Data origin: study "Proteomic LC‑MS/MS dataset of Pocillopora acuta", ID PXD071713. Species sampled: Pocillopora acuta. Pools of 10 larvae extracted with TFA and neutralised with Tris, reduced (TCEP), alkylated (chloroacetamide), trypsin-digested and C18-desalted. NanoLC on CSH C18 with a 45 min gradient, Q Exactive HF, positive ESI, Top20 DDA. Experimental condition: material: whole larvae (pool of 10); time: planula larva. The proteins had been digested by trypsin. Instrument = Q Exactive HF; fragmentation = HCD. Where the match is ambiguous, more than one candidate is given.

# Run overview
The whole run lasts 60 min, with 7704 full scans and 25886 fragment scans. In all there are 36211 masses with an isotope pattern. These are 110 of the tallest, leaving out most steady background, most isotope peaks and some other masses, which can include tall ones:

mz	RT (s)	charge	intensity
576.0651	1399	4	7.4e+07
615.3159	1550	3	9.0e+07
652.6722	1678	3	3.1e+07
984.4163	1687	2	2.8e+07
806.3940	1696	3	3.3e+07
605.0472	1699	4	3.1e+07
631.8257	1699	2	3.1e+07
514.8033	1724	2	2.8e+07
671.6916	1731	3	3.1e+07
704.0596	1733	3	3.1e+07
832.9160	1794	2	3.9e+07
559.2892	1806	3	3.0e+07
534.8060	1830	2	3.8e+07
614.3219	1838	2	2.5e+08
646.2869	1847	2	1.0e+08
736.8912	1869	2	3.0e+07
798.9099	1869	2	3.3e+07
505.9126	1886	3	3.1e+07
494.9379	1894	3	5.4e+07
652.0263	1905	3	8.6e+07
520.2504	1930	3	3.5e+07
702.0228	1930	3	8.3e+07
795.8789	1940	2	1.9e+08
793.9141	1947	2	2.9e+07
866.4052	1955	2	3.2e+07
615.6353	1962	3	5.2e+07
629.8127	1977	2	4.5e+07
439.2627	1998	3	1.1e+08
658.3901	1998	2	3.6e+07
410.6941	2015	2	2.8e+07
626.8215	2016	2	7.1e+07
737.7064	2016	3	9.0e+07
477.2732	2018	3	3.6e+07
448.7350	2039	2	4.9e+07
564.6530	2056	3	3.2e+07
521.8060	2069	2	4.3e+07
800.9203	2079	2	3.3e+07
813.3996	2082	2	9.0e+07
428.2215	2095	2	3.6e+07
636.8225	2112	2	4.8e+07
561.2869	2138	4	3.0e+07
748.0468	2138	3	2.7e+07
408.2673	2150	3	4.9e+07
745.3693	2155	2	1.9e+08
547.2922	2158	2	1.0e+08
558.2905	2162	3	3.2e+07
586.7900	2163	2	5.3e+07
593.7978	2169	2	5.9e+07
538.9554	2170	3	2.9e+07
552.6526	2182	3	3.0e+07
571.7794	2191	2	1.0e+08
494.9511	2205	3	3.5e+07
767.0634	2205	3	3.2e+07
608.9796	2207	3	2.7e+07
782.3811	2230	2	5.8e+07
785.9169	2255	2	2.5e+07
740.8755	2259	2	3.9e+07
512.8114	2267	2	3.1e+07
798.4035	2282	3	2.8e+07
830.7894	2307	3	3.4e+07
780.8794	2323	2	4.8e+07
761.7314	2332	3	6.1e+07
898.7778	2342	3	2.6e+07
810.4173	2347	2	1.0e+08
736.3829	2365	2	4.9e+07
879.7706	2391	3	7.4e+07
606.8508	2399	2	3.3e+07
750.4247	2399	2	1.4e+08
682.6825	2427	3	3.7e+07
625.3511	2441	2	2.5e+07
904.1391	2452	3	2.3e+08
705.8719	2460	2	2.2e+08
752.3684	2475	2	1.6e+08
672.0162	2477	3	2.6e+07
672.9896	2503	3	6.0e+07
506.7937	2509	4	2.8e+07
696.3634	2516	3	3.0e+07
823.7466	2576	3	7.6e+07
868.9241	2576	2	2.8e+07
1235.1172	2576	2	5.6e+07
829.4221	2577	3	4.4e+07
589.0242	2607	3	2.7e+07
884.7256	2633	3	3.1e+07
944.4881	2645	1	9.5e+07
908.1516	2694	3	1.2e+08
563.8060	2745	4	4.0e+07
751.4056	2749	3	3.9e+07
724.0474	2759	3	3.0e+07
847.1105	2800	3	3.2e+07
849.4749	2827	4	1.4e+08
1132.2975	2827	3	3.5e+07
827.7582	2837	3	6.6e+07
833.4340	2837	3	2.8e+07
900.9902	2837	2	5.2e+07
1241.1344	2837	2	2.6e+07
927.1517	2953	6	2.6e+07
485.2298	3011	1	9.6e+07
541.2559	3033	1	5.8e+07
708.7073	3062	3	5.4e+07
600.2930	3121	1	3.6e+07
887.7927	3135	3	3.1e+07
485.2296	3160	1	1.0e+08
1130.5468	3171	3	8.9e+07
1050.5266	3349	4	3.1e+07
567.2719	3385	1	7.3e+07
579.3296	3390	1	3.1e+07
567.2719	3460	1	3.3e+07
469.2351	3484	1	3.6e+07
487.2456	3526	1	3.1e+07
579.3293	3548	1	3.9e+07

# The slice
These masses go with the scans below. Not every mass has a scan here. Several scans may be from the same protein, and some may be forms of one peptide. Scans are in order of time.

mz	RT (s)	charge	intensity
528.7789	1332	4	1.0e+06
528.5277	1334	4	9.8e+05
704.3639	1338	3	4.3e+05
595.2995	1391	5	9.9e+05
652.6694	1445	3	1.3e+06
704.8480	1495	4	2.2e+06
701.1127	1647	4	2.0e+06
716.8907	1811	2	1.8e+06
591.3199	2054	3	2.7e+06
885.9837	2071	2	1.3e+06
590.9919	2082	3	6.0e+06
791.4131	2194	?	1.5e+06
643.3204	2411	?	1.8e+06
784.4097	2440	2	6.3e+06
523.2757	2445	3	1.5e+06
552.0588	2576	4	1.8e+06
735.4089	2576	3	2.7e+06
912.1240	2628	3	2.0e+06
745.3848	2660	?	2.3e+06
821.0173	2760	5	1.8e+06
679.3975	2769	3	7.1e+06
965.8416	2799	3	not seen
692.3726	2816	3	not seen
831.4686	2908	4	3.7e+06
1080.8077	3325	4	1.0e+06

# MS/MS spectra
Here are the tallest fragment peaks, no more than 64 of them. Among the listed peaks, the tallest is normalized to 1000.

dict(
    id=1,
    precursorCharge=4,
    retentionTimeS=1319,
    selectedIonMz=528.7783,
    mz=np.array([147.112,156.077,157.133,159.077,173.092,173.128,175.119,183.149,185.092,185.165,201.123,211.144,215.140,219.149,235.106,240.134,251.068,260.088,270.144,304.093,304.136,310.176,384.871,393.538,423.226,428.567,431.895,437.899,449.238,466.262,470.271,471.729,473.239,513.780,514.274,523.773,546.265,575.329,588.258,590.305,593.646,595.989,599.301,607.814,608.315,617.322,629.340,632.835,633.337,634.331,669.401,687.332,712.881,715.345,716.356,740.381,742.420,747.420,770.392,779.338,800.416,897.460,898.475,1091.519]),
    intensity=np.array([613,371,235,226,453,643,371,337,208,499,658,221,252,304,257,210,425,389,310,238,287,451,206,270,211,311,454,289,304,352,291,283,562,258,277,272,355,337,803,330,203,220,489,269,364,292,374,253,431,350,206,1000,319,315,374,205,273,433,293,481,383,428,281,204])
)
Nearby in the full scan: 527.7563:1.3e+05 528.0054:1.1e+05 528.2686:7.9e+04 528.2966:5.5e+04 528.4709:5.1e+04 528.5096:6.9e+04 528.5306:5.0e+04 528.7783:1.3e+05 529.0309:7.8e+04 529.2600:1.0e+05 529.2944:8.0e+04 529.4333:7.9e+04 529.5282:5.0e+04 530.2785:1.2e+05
What each peak is: 687.332 (y(5)); 588.258 (y(4)); 147.112 (y(1)); 473.239 (y(3)); 599.301 (b(10)-NH3++); 310.176 (y(2)); 633.337 (b(5)); 897.460 (y(7)); 800.416 (y(6)); 608.315 (b(10)++ isotope); 712.881 (b(12)++); 449.238 (y(7)++); 770.392 (b(6)); 470.271 (b(4)); 437.899 (b(11)+++); 898.475 (b(7)); 607.814 (b(10)++); 513.780 (b(8)++)
Proposed sequence: RLEAYHKQTSPLVDYYK via the M+1 peak, 99%

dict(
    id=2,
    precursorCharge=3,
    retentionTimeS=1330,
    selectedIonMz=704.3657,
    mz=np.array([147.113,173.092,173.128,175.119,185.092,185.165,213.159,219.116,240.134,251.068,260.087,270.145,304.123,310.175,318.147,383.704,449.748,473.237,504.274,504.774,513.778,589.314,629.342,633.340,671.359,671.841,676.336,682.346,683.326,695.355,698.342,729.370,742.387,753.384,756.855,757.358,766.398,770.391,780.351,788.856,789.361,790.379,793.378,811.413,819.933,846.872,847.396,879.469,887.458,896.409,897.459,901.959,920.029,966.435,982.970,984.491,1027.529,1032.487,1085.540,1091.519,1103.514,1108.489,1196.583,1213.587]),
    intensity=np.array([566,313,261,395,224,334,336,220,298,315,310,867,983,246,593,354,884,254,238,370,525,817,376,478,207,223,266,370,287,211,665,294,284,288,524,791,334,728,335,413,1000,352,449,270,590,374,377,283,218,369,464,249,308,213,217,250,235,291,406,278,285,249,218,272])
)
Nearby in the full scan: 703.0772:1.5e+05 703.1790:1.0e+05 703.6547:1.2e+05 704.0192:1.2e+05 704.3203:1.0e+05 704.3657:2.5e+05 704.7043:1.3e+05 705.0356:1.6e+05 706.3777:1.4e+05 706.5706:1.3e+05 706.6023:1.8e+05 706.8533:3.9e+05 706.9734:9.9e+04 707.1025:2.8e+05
What each peak is: 449.748 (b(7)++); 770.391 (b(6)); 819.933 (b(14)++); 147.113 (y(1)); 513.778 (b(8)++); 633.340 (b(5)); 897.459 (y(7)); 1085.540 (y(9)); 504.774 (b(8)-H2O++); 879.469 (y(7)-H2O); 1213.587 (y(10)); 811.413 (b(14)-NH3++); 473.237 (y(3)); 984.491 (y(8)); 310.175 (y(2)); 1196.583 (y(10)-NH3); 671.359 (y(11)++)
Proposed sequence: RLEAYHKQTSPLVDYYK, 99%

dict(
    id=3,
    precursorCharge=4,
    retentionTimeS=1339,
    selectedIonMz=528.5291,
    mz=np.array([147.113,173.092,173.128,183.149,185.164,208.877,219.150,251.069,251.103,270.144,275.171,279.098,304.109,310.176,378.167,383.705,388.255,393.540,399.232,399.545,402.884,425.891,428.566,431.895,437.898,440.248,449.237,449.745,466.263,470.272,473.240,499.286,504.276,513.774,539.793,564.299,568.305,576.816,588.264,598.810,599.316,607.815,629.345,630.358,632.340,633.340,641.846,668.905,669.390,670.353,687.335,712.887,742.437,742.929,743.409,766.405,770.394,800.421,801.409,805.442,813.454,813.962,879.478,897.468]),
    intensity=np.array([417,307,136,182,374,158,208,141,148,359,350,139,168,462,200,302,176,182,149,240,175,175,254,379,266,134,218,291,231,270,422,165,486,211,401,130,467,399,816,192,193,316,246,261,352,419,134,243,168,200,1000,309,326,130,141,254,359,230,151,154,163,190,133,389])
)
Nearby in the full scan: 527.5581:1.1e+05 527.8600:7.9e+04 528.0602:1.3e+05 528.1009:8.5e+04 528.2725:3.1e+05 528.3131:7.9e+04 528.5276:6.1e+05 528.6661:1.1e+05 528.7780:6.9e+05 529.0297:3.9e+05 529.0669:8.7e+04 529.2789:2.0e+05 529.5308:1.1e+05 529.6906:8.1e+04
Same neutral mass as scan 2, at another charge and at about the same time. The peaks in common include that scan's b(5), b(6), b(7)++, b(8)++, y(1), y(2), y(3) and y(7).
What each peak is: 687.335 (y(5)); 588.264 (y(4)); 310.176 (y(2)); 473.240 (y(3)); 633.340 (b(5)); 147.113 (y(1)); 897.468 (y(7)); 770.394 (b(6)); 607.815 (b(10)++); 712.887 (b(12)++); 449.745 (b(7)++); 470.272 (b(4)); 437.898 (b(11)+++); 800.421 (y(6)); 449.237 (y(7)++); 513.774 (b(8)++); 378.167 (int(VDY)); 599.316 (b(10)-H2O++ isotope); 598.810 (b(10)-H2O++); 399.232 (b(3)); 251.103 (int(DY-CO)); 279.098 (int(DY)); 564.299 (b(9)++)
Proposed sequence: RLEAYHKQTSPLVDYYK, 99%

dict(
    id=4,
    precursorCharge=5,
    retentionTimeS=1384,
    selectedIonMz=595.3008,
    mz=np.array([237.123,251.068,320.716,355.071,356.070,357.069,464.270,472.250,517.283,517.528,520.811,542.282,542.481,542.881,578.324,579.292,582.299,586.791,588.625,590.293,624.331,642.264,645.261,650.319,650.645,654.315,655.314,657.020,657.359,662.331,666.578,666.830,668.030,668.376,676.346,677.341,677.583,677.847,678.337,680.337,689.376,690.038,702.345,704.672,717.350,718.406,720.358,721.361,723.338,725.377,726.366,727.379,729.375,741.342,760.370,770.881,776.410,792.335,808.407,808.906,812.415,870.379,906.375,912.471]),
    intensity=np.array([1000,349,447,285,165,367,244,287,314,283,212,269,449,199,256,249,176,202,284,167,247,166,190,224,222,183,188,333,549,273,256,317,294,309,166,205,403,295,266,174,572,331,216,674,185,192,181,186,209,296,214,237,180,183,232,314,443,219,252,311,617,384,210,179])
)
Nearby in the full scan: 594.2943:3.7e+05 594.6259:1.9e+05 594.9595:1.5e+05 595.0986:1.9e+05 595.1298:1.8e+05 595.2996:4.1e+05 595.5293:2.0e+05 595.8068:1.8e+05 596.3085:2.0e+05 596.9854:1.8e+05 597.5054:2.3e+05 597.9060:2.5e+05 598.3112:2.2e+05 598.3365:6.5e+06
What each peak is: 237.123 (a(2)); 689.376 (y(18)+++); 657.359 (y(17)+++ isotope); 320.716 (y(5)++); 776.410 (y(20)+++); 657.020 (y(17)+++); 808.906 (y(14)++ isotope); 677.847 (y(12)-NH3++); 578.324 (y(10)++); 808.407 (y(14)++); 464.270 (y(8)++); 792.335 (b(6)); 520.811 (y(9)++); 906.375 (b(7)); 645.261 (b(5)); 582.299 (parent-CH4SO^5)
Proposed sequence: TYHNEFNPPKKPM(+15.99)TDDITGEPLVRR via the M+1 peak, 85%

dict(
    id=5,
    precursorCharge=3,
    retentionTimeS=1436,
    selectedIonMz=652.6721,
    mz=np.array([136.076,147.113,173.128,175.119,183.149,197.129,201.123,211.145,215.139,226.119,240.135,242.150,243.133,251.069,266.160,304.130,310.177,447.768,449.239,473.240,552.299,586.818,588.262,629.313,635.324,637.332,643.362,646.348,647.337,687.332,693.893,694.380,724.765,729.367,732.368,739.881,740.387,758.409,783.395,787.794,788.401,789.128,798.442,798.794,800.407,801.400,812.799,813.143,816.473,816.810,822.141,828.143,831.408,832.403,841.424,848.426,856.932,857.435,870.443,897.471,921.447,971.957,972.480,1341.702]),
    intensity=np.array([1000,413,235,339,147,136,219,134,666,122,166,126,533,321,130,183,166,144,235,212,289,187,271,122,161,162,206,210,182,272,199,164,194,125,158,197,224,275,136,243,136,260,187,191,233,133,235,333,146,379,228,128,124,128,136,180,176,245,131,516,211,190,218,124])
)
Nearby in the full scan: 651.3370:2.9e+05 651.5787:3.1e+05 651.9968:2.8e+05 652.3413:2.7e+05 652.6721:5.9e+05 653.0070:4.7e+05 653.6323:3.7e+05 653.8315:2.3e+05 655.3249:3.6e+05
What each peak is: 136.076 (imm Y); 215.139 (a(2)); 243.133 (b(2)); 897.471 (y(7)); 147.113 (y(1)); 687.332 (y(5)); 588.262 (y(4)); 857.435 (y(14)++ isotope); 449.239 (y(7)++); 800.407 (y(6)); 740.387 (y(12)++ isotope); 473.240 (y(3)); 921.447 (y(15)++); 739.881 (y(12)++); 848.426 (y(14)-NH3++); 856.932 (y(14)++); 310.177 (y(2)); 783.395 (y(6)-NH3); 870.443 (b(7)); 1341.702 (y(11))
Proposed sequence: LEAYHKQTSPLVDYYK via the M+1 peak, 99%

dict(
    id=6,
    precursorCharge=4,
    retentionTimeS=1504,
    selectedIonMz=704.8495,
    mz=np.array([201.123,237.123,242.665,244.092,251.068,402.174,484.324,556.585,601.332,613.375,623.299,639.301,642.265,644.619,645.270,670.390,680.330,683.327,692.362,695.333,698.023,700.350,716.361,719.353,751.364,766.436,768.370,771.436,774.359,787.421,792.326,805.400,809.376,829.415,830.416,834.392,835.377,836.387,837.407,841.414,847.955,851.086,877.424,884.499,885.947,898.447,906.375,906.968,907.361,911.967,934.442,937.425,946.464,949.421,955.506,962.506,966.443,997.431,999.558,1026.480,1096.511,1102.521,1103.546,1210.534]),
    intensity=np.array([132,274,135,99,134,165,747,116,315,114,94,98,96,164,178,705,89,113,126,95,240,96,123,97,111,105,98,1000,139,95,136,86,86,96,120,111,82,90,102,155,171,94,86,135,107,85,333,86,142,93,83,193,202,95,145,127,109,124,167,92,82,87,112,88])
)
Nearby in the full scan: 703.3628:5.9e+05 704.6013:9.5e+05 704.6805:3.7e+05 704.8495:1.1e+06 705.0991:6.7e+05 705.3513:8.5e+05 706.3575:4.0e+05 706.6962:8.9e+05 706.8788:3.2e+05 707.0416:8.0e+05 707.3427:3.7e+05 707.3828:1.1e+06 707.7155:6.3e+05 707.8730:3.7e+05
What each peak is: 771.436 (y(7)); 484.324 (y(4)); 670.390 (y(6)); 906.375 (b(7)); 237.123 (a(2)); 645.270 (b(5)); 999.558 (y(9)); 402.174 (b(3)); 644.619 (b(16)+++); 955.506 (y(17)++); 792.326 (b(6)); 242.665 (y(4)++); 613.375 (y(5)); 966.443 (b(16)++); 244.092 (int(NE)); 700.350 (parent-NH3++++); 851.086 (y(22)+++); 906.968 (y(16)++); 805.400 (y(21)+++)
Proposed sequence: TYHNEFNPPKKPM(+15.99)TDDITGEPLVR via the M+1 peak, 90%

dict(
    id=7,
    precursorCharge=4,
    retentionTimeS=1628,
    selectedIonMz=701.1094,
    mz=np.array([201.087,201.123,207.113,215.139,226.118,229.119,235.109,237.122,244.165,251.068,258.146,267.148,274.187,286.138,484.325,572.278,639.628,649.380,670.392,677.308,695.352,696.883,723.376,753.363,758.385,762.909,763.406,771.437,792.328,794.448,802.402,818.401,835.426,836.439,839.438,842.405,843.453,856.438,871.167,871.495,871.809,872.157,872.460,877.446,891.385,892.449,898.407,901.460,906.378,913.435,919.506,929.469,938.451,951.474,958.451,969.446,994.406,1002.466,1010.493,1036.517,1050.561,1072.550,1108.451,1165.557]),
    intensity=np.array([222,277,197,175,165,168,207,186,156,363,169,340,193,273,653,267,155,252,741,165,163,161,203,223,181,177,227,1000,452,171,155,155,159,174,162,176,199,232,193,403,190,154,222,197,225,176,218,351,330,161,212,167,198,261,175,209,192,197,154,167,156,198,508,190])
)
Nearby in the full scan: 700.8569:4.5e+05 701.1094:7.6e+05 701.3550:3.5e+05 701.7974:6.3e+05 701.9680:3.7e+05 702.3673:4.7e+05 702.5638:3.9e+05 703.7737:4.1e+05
What each peak is: 771.437 (y(7)); 670.392 (y(6)); 484.325 (y(4)); 792.328 (b(6)); 906.378 (b(7)); 274.187 (y(2)); 237.122 (a(2)); 958.451 (b(16)++)
Proposed sequence: TYHNEFNPPKKPMTDDITGEPLVR via the M+2 peak, 90%

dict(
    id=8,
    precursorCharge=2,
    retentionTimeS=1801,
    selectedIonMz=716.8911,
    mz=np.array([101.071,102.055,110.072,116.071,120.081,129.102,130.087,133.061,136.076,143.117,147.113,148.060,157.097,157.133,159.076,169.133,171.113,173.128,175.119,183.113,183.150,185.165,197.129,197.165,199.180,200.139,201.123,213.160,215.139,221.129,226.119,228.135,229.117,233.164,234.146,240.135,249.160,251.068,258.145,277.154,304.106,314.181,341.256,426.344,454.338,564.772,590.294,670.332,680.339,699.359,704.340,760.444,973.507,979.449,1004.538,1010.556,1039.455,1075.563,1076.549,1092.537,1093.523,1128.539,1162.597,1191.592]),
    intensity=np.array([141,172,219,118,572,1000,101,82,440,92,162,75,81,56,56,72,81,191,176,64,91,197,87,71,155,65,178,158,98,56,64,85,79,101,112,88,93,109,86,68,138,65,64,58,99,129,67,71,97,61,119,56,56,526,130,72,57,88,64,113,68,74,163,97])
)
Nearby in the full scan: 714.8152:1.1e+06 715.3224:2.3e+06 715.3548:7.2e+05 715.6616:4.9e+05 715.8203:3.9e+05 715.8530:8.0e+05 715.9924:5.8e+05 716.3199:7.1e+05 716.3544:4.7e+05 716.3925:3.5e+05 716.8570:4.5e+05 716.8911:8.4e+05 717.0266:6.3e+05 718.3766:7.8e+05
What each peak is: 979.449 (y(9)); 136.076 (imm Y); 175.119 (y(1)); 1092.537 (y(10)); 454.338 (b(4)); 1191.592 (y(11)); 680.339 (y(6)); 341.256 (b(3)); 426.344 (a(4))
Proposed sequence: KLVIPSDLGYGDR, 90%

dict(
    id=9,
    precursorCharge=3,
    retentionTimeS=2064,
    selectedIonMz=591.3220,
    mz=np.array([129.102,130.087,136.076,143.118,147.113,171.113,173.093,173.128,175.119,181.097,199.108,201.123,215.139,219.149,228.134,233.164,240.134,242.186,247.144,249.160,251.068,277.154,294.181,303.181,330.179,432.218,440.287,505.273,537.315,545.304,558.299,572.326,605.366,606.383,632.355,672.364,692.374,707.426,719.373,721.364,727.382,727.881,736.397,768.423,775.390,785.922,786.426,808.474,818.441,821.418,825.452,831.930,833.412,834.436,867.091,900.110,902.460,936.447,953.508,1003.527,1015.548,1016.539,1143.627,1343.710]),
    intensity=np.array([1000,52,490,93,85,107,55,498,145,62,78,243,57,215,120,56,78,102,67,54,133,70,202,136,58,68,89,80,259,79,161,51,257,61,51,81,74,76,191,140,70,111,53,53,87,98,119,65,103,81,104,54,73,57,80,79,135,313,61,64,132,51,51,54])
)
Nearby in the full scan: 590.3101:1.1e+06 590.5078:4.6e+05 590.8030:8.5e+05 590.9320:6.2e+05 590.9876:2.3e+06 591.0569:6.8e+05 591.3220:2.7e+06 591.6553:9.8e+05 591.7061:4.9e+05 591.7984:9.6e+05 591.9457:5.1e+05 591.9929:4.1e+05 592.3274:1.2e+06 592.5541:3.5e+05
What each peak is: 173.128 (a(2)); 201.123 (b(2)); 175.119 (y(1)); 303.181 (y(2)); 902.460 (y(7)); 1015.548 (y(8)); 786.426 (y(13)++ isotope); 727.881 (y(12)-NH3++); 785.922 (y(13)++); 672.364 (y(11)++); 545.304 (y(4)); 727.382 (y(12)-H2O++); 432.218 (y(3)); 1343.710 (y(11)); 736.397 (y(12)++); 572.326 (y(9)++); 1143.627 (y(9))
Proposed sequence: TVVQAEKLDELLEQR via the M+1 peak, 85%

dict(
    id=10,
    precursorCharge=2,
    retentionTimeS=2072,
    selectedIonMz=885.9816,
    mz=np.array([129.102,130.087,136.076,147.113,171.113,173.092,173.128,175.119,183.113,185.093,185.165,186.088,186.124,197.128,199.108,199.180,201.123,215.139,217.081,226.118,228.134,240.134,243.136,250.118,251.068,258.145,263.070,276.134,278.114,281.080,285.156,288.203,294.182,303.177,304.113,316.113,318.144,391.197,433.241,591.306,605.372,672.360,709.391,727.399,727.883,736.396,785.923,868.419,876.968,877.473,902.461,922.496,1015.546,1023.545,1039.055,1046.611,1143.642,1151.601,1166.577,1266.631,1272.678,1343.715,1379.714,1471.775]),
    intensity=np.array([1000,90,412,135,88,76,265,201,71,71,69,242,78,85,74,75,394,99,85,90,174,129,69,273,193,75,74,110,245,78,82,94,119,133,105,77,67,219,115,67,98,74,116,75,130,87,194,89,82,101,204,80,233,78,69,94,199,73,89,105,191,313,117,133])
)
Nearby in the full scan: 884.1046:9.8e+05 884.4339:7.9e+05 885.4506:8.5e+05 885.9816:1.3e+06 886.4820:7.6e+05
What each peak is: 201.123 (b(2)); 1343.715 (y(11)); 173.128 (a(2)); 1015.546 (y(8)); 902.461 (y(7)); 175.119 (y(1)); 1143.642 (y(9)); 785.923 (y(13)++); 1272.678 (y(10)); 303.177 (y(2)); 1471.775 (y(12)); 727.883 (y(12)-NH3++); 877.473 (parent-NH3++); 736.396 (y(12)++); 672.360 (y(11)++); 183.113 (b(2)-H2O)
Proposed sequence: TVVQAEKLDELLEQR, 99%
Likely co-fragmented peptide: NYILDQTNVYLSAQK/2 at m/z 885.45, with 147.113 (y(1)); 278.114 (b(2)); 391.197 (b(3)); 433.241 (y(4)); 709.391 (y(6)); 922.496 (y(8)); 1023.545 (y(9)); 1151.601 (y(10)); 1266.631 (y(11)); 1379.714 (y(12))

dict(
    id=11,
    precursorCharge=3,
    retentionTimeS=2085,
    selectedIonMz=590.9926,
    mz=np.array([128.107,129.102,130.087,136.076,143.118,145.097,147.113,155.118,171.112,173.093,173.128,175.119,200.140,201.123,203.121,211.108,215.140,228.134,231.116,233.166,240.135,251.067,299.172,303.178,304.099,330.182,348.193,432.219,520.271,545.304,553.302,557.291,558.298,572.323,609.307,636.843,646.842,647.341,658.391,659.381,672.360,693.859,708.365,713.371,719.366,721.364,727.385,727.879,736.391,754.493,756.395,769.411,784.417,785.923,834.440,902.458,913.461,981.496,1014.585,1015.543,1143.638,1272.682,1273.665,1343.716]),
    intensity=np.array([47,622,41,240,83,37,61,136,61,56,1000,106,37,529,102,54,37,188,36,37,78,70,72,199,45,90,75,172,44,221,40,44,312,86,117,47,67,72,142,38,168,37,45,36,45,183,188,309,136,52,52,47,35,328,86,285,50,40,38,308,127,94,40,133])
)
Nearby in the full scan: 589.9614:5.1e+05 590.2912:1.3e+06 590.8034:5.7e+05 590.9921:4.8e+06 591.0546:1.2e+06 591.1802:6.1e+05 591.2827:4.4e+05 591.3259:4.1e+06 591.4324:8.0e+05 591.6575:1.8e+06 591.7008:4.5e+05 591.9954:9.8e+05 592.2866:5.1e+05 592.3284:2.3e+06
Same neutral mass as scan 10, in a different charge state and at about the same time. Shared peaks include that scan's y(7), y(8), y(9), y(10), y(11), y(11)++, y(12)++ and y(13)++.
What each peak is: 173.128 (a(2)); 201.123 (b(2)); 785.923 (y(13)++); 727.879 (y(12)-NH3++); 1015.543 (y(8)); 902.458 (y(7)); 545.304 (y(4)); 303.178 (y(2)); 727.385 (y(12)-H2O++); 228.134 (int(VQ)); 432.219 (y(3)); 672.360 (y(11)++); 658.391 (y(5)); 736.391 (y(12)++); 1343.716 (y(11)); 1143.638 (y(9)); 175.119 (y(1)); 1272.682 (y(10)); 572.323 (y(9)++); 299.172 (int(VQA)); 636.843 (y(10)++); 557.291 (b(10)++); 200.140 (int(VQ-CO))
Proposed sequence: TVVQAEKLDELLEQR, 99%

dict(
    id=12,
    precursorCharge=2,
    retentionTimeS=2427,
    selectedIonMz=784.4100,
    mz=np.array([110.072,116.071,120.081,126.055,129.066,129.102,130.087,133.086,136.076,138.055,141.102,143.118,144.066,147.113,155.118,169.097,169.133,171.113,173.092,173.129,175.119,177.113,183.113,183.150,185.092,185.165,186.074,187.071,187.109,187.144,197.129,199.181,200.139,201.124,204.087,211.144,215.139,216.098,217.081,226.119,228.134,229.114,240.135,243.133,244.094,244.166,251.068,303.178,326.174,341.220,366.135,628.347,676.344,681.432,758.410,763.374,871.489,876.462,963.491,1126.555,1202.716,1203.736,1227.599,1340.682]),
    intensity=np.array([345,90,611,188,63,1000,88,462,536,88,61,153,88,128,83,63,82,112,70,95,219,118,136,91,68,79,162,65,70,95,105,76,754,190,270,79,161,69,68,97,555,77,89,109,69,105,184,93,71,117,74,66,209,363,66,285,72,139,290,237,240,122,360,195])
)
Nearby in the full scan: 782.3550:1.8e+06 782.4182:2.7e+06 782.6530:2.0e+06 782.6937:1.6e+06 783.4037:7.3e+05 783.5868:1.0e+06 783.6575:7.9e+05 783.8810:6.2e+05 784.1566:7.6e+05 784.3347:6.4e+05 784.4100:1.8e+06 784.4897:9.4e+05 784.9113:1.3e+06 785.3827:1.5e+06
What each peak is: 200.139 (a(2)); 120.081 (imm F); 228.134 (b(2)); 136.076 (imm Y); 1227.599 (y(10)); 963.491 (y(8)); 763.374 (y(6)); 1126.555 (y(9)); 175.119 (y(1)); 676.344 (y(5)); 1340.682 (y(11)); 876.462 (y(7)); 341.220 (b(3)); 303.178 (y(2))
Proposed sequence: NIITYSLSPFEQR, 99%

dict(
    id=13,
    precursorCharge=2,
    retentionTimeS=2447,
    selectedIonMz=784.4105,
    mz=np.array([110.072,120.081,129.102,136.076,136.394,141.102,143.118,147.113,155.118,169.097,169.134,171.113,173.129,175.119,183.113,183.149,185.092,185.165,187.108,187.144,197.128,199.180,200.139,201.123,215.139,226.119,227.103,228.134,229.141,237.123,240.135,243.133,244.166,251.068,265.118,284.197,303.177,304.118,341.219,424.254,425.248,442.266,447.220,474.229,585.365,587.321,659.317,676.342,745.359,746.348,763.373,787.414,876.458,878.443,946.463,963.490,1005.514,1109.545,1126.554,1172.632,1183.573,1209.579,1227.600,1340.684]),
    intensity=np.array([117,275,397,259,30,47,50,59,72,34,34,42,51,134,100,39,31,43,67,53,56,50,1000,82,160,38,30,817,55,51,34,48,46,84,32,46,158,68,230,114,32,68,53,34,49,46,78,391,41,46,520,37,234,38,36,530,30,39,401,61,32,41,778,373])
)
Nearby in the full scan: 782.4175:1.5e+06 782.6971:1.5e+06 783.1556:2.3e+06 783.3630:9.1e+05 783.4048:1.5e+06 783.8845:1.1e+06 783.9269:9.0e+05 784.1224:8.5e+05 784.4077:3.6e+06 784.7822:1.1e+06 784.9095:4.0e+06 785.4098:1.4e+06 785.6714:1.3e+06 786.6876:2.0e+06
Same precursor as scan 12 and at about the same time. Recurring here: that scan's y(2), y(5), y(6), y(7), y(8), y(9), y(10) and y(11).
What each peak is: 200.139 (a(2)); 228.134 (b(2)); 1227.600 (y(10)); 963.490 (y(8)); 763.373 (y(6)); 1126.554 (y(9)); 676.342 (y(5)); 1340.684 (y(11)); 120.081 (imm F); 136.076 (imm Y); 876.458 (y(7)); 341.219 (b(3)); 215.139 (int(IT)); 303.177 (y(2)); 175.119 (y(1)); 424.254 (b(4)-H2O); 183.113 (int(SL-H2O)); 201.123 (int(SL)); 659.317 (y(5)-NH3); 442.266 (b(4)); 197.128 (int(IT-H2O)); 187.144 (int(IT-CO)); 173.129 (int(SL-CO)); 237.123 (int(TY-CO)); 746.348 (y(6)-NH3); 587.321 (b(5)-H2O); 745.359 (y(6)-H2O); 1209.579 (y(10)-H2O); 946.463 (y(8)-NH3); 265.118 (int(TY)); 185.092 (int(SP))
Proposed sequence: NIITYSLSPFEQR, 99%

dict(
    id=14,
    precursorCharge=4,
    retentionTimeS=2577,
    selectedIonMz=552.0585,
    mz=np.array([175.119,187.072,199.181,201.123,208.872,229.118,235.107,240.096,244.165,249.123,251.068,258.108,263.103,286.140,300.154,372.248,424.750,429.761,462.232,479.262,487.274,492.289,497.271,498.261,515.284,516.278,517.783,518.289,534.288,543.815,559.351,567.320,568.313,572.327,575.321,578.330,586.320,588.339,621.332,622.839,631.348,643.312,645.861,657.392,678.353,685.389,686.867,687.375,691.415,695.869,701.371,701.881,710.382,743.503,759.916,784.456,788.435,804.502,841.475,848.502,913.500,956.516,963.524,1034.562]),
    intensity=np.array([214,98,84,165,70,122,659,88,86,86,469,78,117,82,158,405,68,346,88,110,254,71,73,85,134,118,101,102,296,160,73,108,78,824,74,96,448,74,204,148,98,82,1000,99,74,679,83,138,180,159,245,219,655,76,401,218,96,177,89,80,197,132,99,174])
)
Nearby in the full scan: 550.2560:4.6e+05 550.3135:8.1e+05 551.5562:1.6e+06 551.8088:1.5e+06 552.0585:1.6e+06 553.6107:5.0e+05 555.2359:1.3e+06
What each peak is: 645.861 (y(11)++); 572.327 (y(10)++); 685.389 (b(7)); 710.382 (y(12)++); 586.320 (b(6)); 372.248 (y(6)++); 759.916 (y(13)++); 429.761 (y(7)++); 487.274 (y(8)++); 701.371 (y(12)-H2O++); 784.456 (b(8)); 175.119 (y(1)); 913.500 (b(9)); 201.123 (int(SL)); 543.815 (y(9)++); 300.154 (int(LDA)); 515.284 (b(5)); 956.516 (y(8)-NH3); 229.118 (int(LD)); 657.392 (a(7)); 187.072 (int(DA)); 286.140 (int(GLD)); 568.313 (b(6)-H2O); 497.271 (b(5)-H2O)
Proposed sequence: KTGLDAVVEFGIDDSLLVRR via the M+2 peak, 99%

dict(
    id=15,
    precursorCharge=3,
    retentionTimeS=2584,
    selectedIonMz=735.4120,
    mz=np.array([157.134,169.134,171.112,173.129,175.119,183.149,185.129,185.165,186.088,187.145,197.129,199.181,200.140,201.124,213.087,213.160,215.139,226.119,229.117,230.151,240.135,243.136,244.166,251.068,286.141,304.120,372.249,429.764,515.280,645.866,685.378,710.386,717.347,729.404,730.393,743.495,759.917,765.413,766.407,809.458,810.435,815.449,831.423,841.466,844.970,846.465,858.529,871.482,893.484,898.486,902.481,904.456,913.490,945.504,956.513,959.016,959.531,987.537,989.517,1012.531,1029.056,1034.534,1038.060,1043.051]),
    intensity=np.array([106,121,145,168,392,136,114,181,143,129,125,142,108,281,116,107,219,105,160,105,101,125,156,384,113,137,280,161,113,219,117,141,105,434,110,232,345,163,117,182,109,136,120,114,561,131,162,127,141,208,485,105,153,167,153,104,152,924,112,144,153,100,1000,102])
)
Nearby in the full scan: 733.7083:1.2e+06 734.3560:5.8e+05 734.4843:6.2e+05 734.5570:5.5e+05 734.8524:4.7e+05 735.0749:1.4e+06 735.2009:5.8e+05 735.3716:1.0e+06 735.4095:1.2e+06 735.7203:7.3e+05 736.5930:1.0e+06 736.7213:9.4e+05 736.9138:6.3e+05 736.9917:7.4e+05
What each peak is: 1038.060 (y(19)++); 987.537 (y(18)++); 844.970 (y(15)++); 902.481 (y(16)++); 729.404 (parent-NH3+++); 175.119 (y(1)); 759.917 (y(13)++); 201.124 (int(SL)); 372.249 (y(6)++); 743.495 (y(6)); 645.866 (y(11)++); 809.458 (y(14)++); 185.165 (int(LV-CO)); 173.129 (int(SL-CO)); 858.529 (y(7)); 429.764 (y(7)++); 229.117 (int(LD)); 913.490 (b(9)); 956.513 (y(8)-NH3); 1029.056 (y(19)-H2O++); 171.112 (int(GL)); 710.386 (y(12)++); 893.484 (y(16)-H2O++); 685.378 (b(7)); 515.280 (b(5)); 286.141 (int(GLD)); 213.160 (int(LV)); 230.151 (b(2)); 959.016 (y(17)++)
Proposed sequence: KTGLDAVVEFGIDDSLLVRR via the M+1 peak, 99%

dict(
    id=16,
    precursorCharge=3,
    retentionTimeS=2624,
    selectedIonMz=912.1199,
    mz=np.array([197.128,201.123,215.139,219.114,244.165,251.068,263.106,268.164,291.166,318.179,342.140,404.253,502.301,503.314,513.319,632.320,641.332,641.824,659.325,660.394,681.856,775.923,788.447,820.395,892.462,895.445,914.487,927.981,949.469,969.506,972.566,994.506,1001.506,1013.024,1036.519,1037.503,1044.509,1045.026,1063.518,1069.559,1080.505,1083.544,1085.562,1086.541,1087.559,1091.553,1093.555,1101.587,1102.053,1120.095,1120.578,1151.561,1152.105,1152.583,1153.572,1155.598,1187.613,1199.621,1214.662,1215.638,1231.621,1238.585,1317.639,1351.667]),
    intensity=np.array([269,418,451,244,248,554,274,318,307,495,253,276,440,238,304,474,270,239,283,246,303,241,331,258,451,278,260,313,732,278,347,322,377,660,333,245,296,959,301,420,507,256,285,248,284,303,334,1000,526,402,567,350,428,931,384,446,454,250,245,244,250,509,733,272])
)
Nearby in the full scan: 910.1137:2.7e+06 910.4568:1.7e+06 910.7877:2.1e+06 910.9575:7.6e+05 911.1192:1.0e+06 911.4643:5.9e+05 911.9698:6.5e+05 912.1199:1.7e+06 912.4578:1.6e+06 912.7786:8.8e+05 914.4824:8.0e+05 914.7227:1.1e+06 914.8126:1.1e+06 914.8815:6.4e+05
What each peak is: 1045.026 (y(20)++); 1013.024 (y(20)-CH4SO++); 318.179 (y(3)); 1187.613 (y(23)++); 892.462 (y(17)++); 502.301 (y(5)); 1152.105 (y(22)++); 1120.095 (y(22)-CH4SO++); 1001.506 (y(19)++); 1036.519 (y(20)-NH3++); 927.981 (y(18)++); 969.506 (y(19)-CH4SO++); 342.140 (b(5)-H2O)
Proposed sequence: AGSGSATLSM(+15.99)AYAGTRFTASVLDALNGK via the M+1 peak, 90%

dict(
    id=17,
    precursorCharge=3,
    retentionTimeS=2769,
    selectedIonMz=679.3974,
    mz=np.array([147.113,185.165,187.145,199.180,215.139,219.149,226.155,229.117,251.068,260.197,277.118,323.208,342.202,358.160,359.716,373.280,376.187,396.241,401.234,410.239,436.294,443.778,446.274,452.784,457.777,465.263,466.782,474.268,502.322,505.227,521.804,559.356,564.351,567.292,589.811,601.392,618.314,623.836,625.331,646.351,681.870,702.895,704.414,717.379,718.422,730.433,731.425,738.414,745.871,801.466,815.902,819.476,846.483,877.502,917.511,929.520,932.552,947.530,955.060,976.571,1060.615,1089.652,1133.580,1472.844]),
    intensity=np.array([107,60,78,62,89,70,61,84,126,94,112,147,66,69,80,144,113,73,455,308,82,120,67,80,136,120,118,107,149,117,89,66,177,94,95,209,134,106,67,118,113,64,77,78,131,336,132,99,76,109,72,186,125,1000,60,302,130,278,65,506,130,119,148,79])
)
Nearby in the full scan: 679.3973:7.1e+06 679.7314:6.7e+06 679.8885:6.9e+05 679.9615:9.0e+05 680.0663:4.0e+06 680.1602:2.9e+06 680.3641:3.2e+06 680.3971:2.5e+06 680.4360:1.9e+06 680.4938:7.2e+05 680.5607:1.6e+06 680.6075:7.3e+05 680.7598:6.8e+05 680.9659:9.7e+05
What each peak is: 877.502 (y(7)); 976.571 (y(8)); 730.433 (y(6)); 929.520 (b(11)-H2O); 947.530 (b(11)); 601.392 (y(5)); 564.351 (b(6)); 502.322 (y(4)); 323.208 (int(PPK)); 373.280 (y(3)); 718.422 (b(8)); 1060.615 (b(12)); 846.483 (b(10)); 465.263 (b(11)-H2O++); 1089.652 (y(9)); 505.227 (int(FEVE)); 376.187 (int(VFE)); 277.118 (int(FE)); 474.268 (b(11)++); 147.113 (y(1)); 260.197 (y(2)); 215.139 (int(TL)); 521.804 (b(12)-H2O++); 229.117 (int(EV)); 436.294 (int(PPKI)); 359.716 (b(8)++); 1472.844 (y(14)); 187.145 (y(3)++); 358.160 (int(EVE)); 342.202 (int(VEL)); 226.155 (int(PK))
Proposed sequence: GAPPKIPGGATLVFEVELLK, 99%

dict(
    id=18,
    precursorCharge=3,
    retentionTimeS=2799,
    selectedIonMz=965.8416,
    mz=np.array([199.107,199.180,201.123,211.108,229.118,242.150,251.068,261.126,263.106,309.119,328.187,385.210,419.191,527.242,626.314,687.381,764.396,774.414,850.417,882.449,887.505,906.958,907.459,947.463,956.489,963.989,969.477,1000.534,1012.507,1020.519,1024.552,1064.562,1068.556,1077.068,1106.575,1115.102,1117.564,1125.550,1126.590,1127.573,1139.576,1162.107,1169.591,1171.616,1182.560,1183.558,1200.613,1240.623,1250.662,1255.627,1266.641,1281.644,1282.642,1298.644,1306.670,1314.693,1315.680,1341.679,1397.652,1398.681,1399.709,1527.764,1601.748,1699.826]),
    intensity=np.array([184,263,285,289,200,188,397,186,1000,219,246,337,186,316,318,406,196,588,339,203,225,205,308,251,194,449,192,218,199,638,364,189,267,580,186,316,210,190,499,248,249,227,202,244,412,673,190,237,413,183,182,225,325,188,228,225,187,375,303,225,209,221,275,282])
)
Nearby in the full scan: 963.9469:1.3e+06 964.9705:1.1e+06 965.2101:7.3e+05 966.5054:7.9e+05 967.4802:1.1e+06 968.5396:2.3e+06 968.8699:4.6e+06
What each peak is: 1020.519 (y(20)++); 774.414 (y(8)); 1077.068 (y(21)++); 1126.590 (y(22)++); 963.989 (y(19)++); 687.381 (y(7)); 1341.679 (y(13)); 1024.552 (y(10)); 850.417 (y(17)++); 626.314 (b(7)-H2O); 907.459 (y(18)++ isotope); 1699.826 (y(17)); 1068.556 (y(21)-NH3++); 1139.576 (y(11)); 1240.623 (y(12)); 1162.107 (y(23)++); 887.505 (y(9)); 1527.764 (y(15)); 906.958 (y(18)++); 764.396 (y(15)++); 242.150 (int(AAV)); 1298.644 (y(26)++)
Proposed sequence: VSISDAAVLLNLGDSVTTDHISPAGSISR, 99%

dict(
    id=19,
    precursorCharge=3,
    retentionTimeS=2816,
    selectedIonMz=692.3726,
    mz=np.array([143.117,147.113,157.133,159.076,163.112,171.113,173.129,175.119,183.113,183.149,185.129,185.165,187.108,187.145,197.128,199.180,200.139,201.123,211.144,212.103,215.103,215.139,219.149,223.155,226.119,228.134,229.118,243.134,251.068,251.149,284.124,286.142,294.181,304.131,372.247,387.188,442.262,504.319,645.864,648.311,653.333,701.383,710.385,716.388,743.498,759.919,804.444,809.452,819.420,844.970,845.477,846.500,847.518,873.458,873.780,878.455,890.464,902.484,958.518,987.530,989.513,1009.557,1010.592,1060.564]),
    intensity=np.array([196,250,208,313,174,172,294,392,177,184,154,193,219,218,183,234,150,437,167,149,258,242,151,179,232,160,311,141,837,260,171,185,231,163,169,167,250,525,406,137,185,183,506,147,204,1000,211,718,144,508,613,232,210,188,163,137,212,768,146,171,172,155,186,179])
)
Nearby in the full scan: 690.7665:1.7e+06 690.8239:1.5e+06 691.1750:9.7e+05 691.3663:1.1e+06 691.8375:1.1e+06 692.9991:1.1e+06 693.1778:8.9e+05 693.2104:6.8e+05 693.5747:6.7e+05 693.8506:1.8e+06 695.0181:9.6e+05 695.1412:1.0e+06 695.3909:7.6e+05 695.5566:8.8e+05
What each peak is: 759.919 (y(13)++); 902.484 (y(16)++); 809.452 (y(14)++); 845.477 (y(15)++ isotope); 844.970 (y(15)++); 710.385 (y(12)++); 645.864 (y(11)++); 175.119 (y(1)); 159.076 (b(2)); 743.498 (y(6)); 286.142 (int(GLD)); 701.383 (y(12)-H2O++); 987.530 (y(18)++); 372.247 (y(6)++); 387.188 (b(4))
Proposed sequence: TGLDAVVEFGIDDSLLVRR, 99%

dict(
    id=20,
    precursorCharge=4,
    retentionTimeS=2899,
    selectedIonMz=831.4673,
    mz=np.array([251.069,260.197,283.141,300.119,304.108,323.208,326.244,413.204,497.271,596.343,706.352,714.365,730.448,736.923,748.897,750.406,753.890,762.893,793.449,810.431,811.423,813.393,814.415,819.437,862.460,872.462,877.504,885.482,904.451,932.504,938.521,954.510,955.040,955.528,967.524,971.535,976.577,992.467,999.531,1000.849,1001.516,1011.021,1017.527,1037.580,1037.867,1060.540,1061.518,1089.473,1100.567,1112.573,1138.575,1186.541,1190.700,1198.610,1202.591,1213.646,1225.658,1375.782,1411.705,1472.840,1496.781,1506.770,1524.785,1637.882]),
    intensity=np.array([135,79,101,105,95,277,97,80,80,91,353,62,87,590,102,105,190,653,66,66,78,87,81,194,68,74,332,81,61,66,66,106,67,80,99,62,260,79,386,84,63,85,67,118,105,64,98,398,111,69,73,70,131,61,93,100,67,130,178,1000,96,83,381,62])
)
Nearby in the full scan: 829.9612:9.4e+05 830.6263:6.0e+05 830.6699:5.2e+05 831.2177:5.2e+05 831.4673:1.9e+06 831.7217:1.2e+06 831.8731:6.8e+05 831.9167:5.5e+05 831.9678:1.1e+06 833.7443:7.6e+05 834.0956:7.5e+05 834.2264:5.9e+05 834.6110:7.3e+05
What each peak is: 1472.840 (y(14)); 736.923 (y(14)++); 999.531 (y(29)+++); 877.504 (y(7)); 323.208 (int(PPK)); 976.577 (y(8)); 1190.700 (y(10)); 1375.782 (y(13)); 300.119 (int(PSD)); 283.141 (int(PGGA)); 326.244 (b(3)); 413.204 (int(IPSD)); 497.271 (int(PGGATL)); 260.197 (y(2)); 1112.573 (b(11)-H2O)
Proposed sequence: LVIPSDLGYGDRGAPPKIPGGATLVFEVELLK via the M+1 peak, 90%

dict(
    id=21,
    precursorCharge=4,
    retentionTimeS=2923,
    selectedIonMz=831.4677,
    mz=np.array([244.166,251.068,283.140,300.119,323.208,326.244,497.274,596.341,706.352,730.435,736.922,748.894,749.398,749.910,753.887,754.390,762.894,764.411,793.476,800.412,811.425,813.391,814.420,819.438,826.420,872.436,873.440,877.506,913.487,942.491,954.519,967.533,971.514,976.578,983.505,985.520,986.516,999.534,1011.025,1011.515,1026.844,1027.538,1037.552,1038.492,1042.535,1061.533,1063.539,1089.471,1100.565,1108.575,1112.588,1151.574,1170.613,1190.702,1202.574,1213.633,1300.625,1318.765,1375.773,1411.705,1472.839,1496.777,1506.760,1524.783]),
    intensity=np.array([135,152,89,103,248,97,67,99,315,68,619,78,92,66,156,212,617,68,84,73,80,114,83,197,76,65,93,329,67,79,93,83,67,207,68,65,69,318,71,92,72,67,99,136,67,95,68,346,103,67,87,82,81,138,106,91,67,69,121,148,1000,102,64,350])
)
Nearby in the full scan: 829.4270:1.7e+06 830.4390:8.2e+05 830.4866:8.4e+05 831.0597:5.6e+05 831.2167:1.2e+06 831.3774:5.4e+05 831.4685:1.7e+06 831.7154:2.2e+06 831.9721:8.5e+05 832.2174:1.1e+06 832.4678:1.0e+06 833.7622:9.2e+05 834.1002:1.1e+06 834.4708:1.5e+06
What each peak is: 1472.839 (y(14)); 736.922 (y(14)++); 877.506 (y(7)); 999.534 (y(29)+++); 323.208 (int(PPK)); 976.578 (y(8)); 1190.702 (y(10)); 1375.773 (y(13)); 300.119 (int(PSD)); 326.244 (b(3)); 283.140 (int(PGGA)); 1318.765 (y(12)); 730.435 (y(6)); 497.274 (int(PGGATL)); 749.910 (y(29)++++)
Proposed sequence: LVIPSDLGYGDRGAPPKIPGGATLVFEVELLK via the M+1 peak, 90%

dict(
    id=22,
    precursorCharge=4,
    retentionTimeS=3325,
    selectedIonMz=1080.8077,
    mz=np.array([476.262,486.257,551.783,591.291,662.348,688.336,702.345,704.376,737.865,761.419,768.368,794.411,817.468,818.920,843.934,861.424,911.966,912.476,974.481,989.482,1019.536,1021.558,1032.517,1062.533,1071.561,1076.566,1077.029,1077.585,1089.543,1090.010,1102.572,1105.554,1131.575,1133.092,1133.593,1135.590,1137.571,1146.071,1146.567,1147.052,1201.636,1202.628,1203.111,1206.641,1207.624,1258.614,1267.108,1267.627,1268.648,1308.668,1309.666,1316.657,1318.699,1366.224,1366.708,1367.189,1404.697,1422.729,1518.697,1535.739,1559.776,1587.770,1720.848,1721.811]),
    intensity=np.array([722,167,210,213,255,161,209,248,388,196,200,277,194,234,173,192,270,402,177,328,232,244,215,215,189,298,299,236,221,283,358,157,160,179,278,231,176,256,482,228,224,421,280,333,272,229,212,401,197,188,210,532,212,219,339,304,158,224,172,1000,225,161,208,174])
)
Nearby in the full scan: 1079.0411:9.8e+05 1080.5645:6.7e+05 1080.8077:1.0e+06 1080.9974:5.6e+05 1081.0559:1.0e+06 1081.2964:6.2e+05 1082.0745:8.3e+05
What each peak is: 1535.739 (y(14)); 476.262 (y(4)); 1146.567 (y(21)++); 1267.627 (y(23)++); 737.865 (b(14)++); 1102.572 (b(10)); 1366.708 (y(25)++); 1206.641 (y(11)); 989.482 (b(9)); 1090.010 (y(20)++); 1203.111 (y(22)++); 794.411 (b(15)++); 704.376 (y(6)); 1021.558 (y(9)); 1135.590 (y(10)); 1258.614 (y(23)-H2O++); 1559.776 (y(29)++); 1201.636 (b(11)); 591.291 (y(5)); 551.783 (b(10)++); 702.345 (b(13)++); 1720.848 (y(16)); 768.368 (y(14)++); 817.468 (y(7)); 861.424 (b(8)); 843.934 (b(16)++); 1518.697 (y(14)-NH3)
Proposed sequence: VKQVM[+15.9949]DSGQLVSDALVVELIDDN[+0.9840]LGKPECANGFLLDGFPR via the M+1 peak, 50%; alternatively VKQVM[+15.9949]DSGQLVSDALVVELIDDNLGKPECANGFLLDGFPR via the M+2 peak, 40%
Either deamidation, or the instrument picked a heavier isotope.

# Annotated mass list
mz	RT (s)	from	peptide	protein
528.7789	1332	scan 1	RLEAYHKQTSPLVDYYK via the M+1 peak	Adenylate kinase (A0A3M6TCQ4)
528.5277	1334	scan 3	RLEAYHKQTSPLVDYYK	Adenylate kinase (A0A3M6TCQ4)
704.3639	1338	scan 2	RLEAYHKQTSPLVDYYK	Adenylate kinase (A0A3M6TCQ4)
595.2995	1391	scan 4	TYHNEFNPPKKPM(+15.99)TDDITGEPLVRR via the M+1 peak	Adenylate kinase (A0A3M6TCQ4)
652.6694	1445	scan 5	LEAYHKQTSPLVDYYK via the M+1 peak	Adenylate kinase (A0A3M6TCQ4)
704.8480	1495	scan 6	TYHNEFNPPKKPM(+15.99)TDDITGEPLVR via the M+1 peak	Adenylate kinase (A0A3M6TCQ4)
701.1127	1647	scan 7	TYHNEFNPPKKPMTDDITGEPLVR via the M+2 peak	Adenylate kinase (A0A3M6TCQ4)
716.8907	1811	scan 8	KLVIPSDLGYGDR	peptidylprolyl isomerase (A0AAU9XV43)
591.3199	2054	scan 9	TVVQAEKLDELLEQR via the M+1 peak	Adenylate kinase (A0A3M6TCQ4)
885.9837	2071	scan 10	TVVQAEKLDELLEQR	Adenylate kinase (A0A3M6TCQ4)
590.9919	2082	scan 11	TVVQAEKLDELLEQR	Adenylate kinase (A0A3M6TCQ4)
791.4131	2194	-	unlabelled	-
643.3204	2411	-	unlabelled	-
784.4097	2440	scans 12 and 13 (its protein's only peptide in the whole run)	NIITYSLSPFEQR	Cytochrome b-c1 complex subunit 8 (A0A3M6UGP1) (rests on one peptide)
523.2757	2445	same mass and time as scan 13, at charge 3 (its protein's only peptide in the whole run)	NIITYSLSPFEQR	Cytochrome b-c1 complex subunit 8 (A0A3M6UGP1) (rests on one peptide)
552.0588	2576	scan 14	KTGLDAVVEFGIDDSLLVRR via the M+2 peak	Adenylate kinase (A0A3M6TCQ4)
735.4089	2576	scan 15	KTGLDAVVEFGIDDSLLVRR via the M+1 peak	Adenylate kinase (A0A3M6TCQ4)
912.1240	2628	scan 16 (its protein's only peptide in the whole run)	AGSGSATLSM(+15.99)AYAGTRFTASVLDALNGK via the M+1 peak	Malate dehydrogenase (A0AAU9XRG7) (rests on one peptide)
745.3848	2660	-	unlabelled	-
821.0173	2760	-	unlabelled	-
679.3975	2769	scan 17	GAPPKIPGGATLVFEVELLK	peptidylprolyl isomerase (A0AAU9XV43)
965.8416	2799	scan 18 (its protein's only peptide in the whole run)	VSISDAAVLLNLGDSVTTDHISPAGSISR	Cytoplasmic aconitate hydratase (A0A3M6U617) (rests on one peptide)
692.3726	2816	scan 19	TGLDAVVEFGIDDSLLVRR	Adenylate kinase (A0A3M6TCQ4)
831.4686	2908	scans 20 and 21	LVIPSDLGYGDRGAPPKIPGGATLVFEVELLK via the M+1 peak	peptidylprolyl isomerase (A0AAU9XV43)
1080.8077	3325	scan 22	VKQVM[+15.9949]DSGQLVSDALVVELIDDN[+0.9840]LGKPECANGFLLDGFPR via the M+1 peak (uncertain)	Adenylate kinase (A0A3M6TCQ4)

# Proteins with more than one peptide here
- Scans 1, 2, 3, 4, 5, 6, 7, 9, 10, 11, 14, 15, 19 and 22: 8 peptides of Adenylate kinase (pdam_00022864, A0A3M6TCQ4, Pocillopora damicornis). These scans cover residues 88-162, 175-199 and 210-226 of its 262 residues.
- Scans 8, 17, 20 and 21: 3 peptides of peptidylprolyl isomerase (PMEA_00032234, A0AAU9XV43, Pocillopora meandrina). These scans cover residues 103-135 of its 142 residues.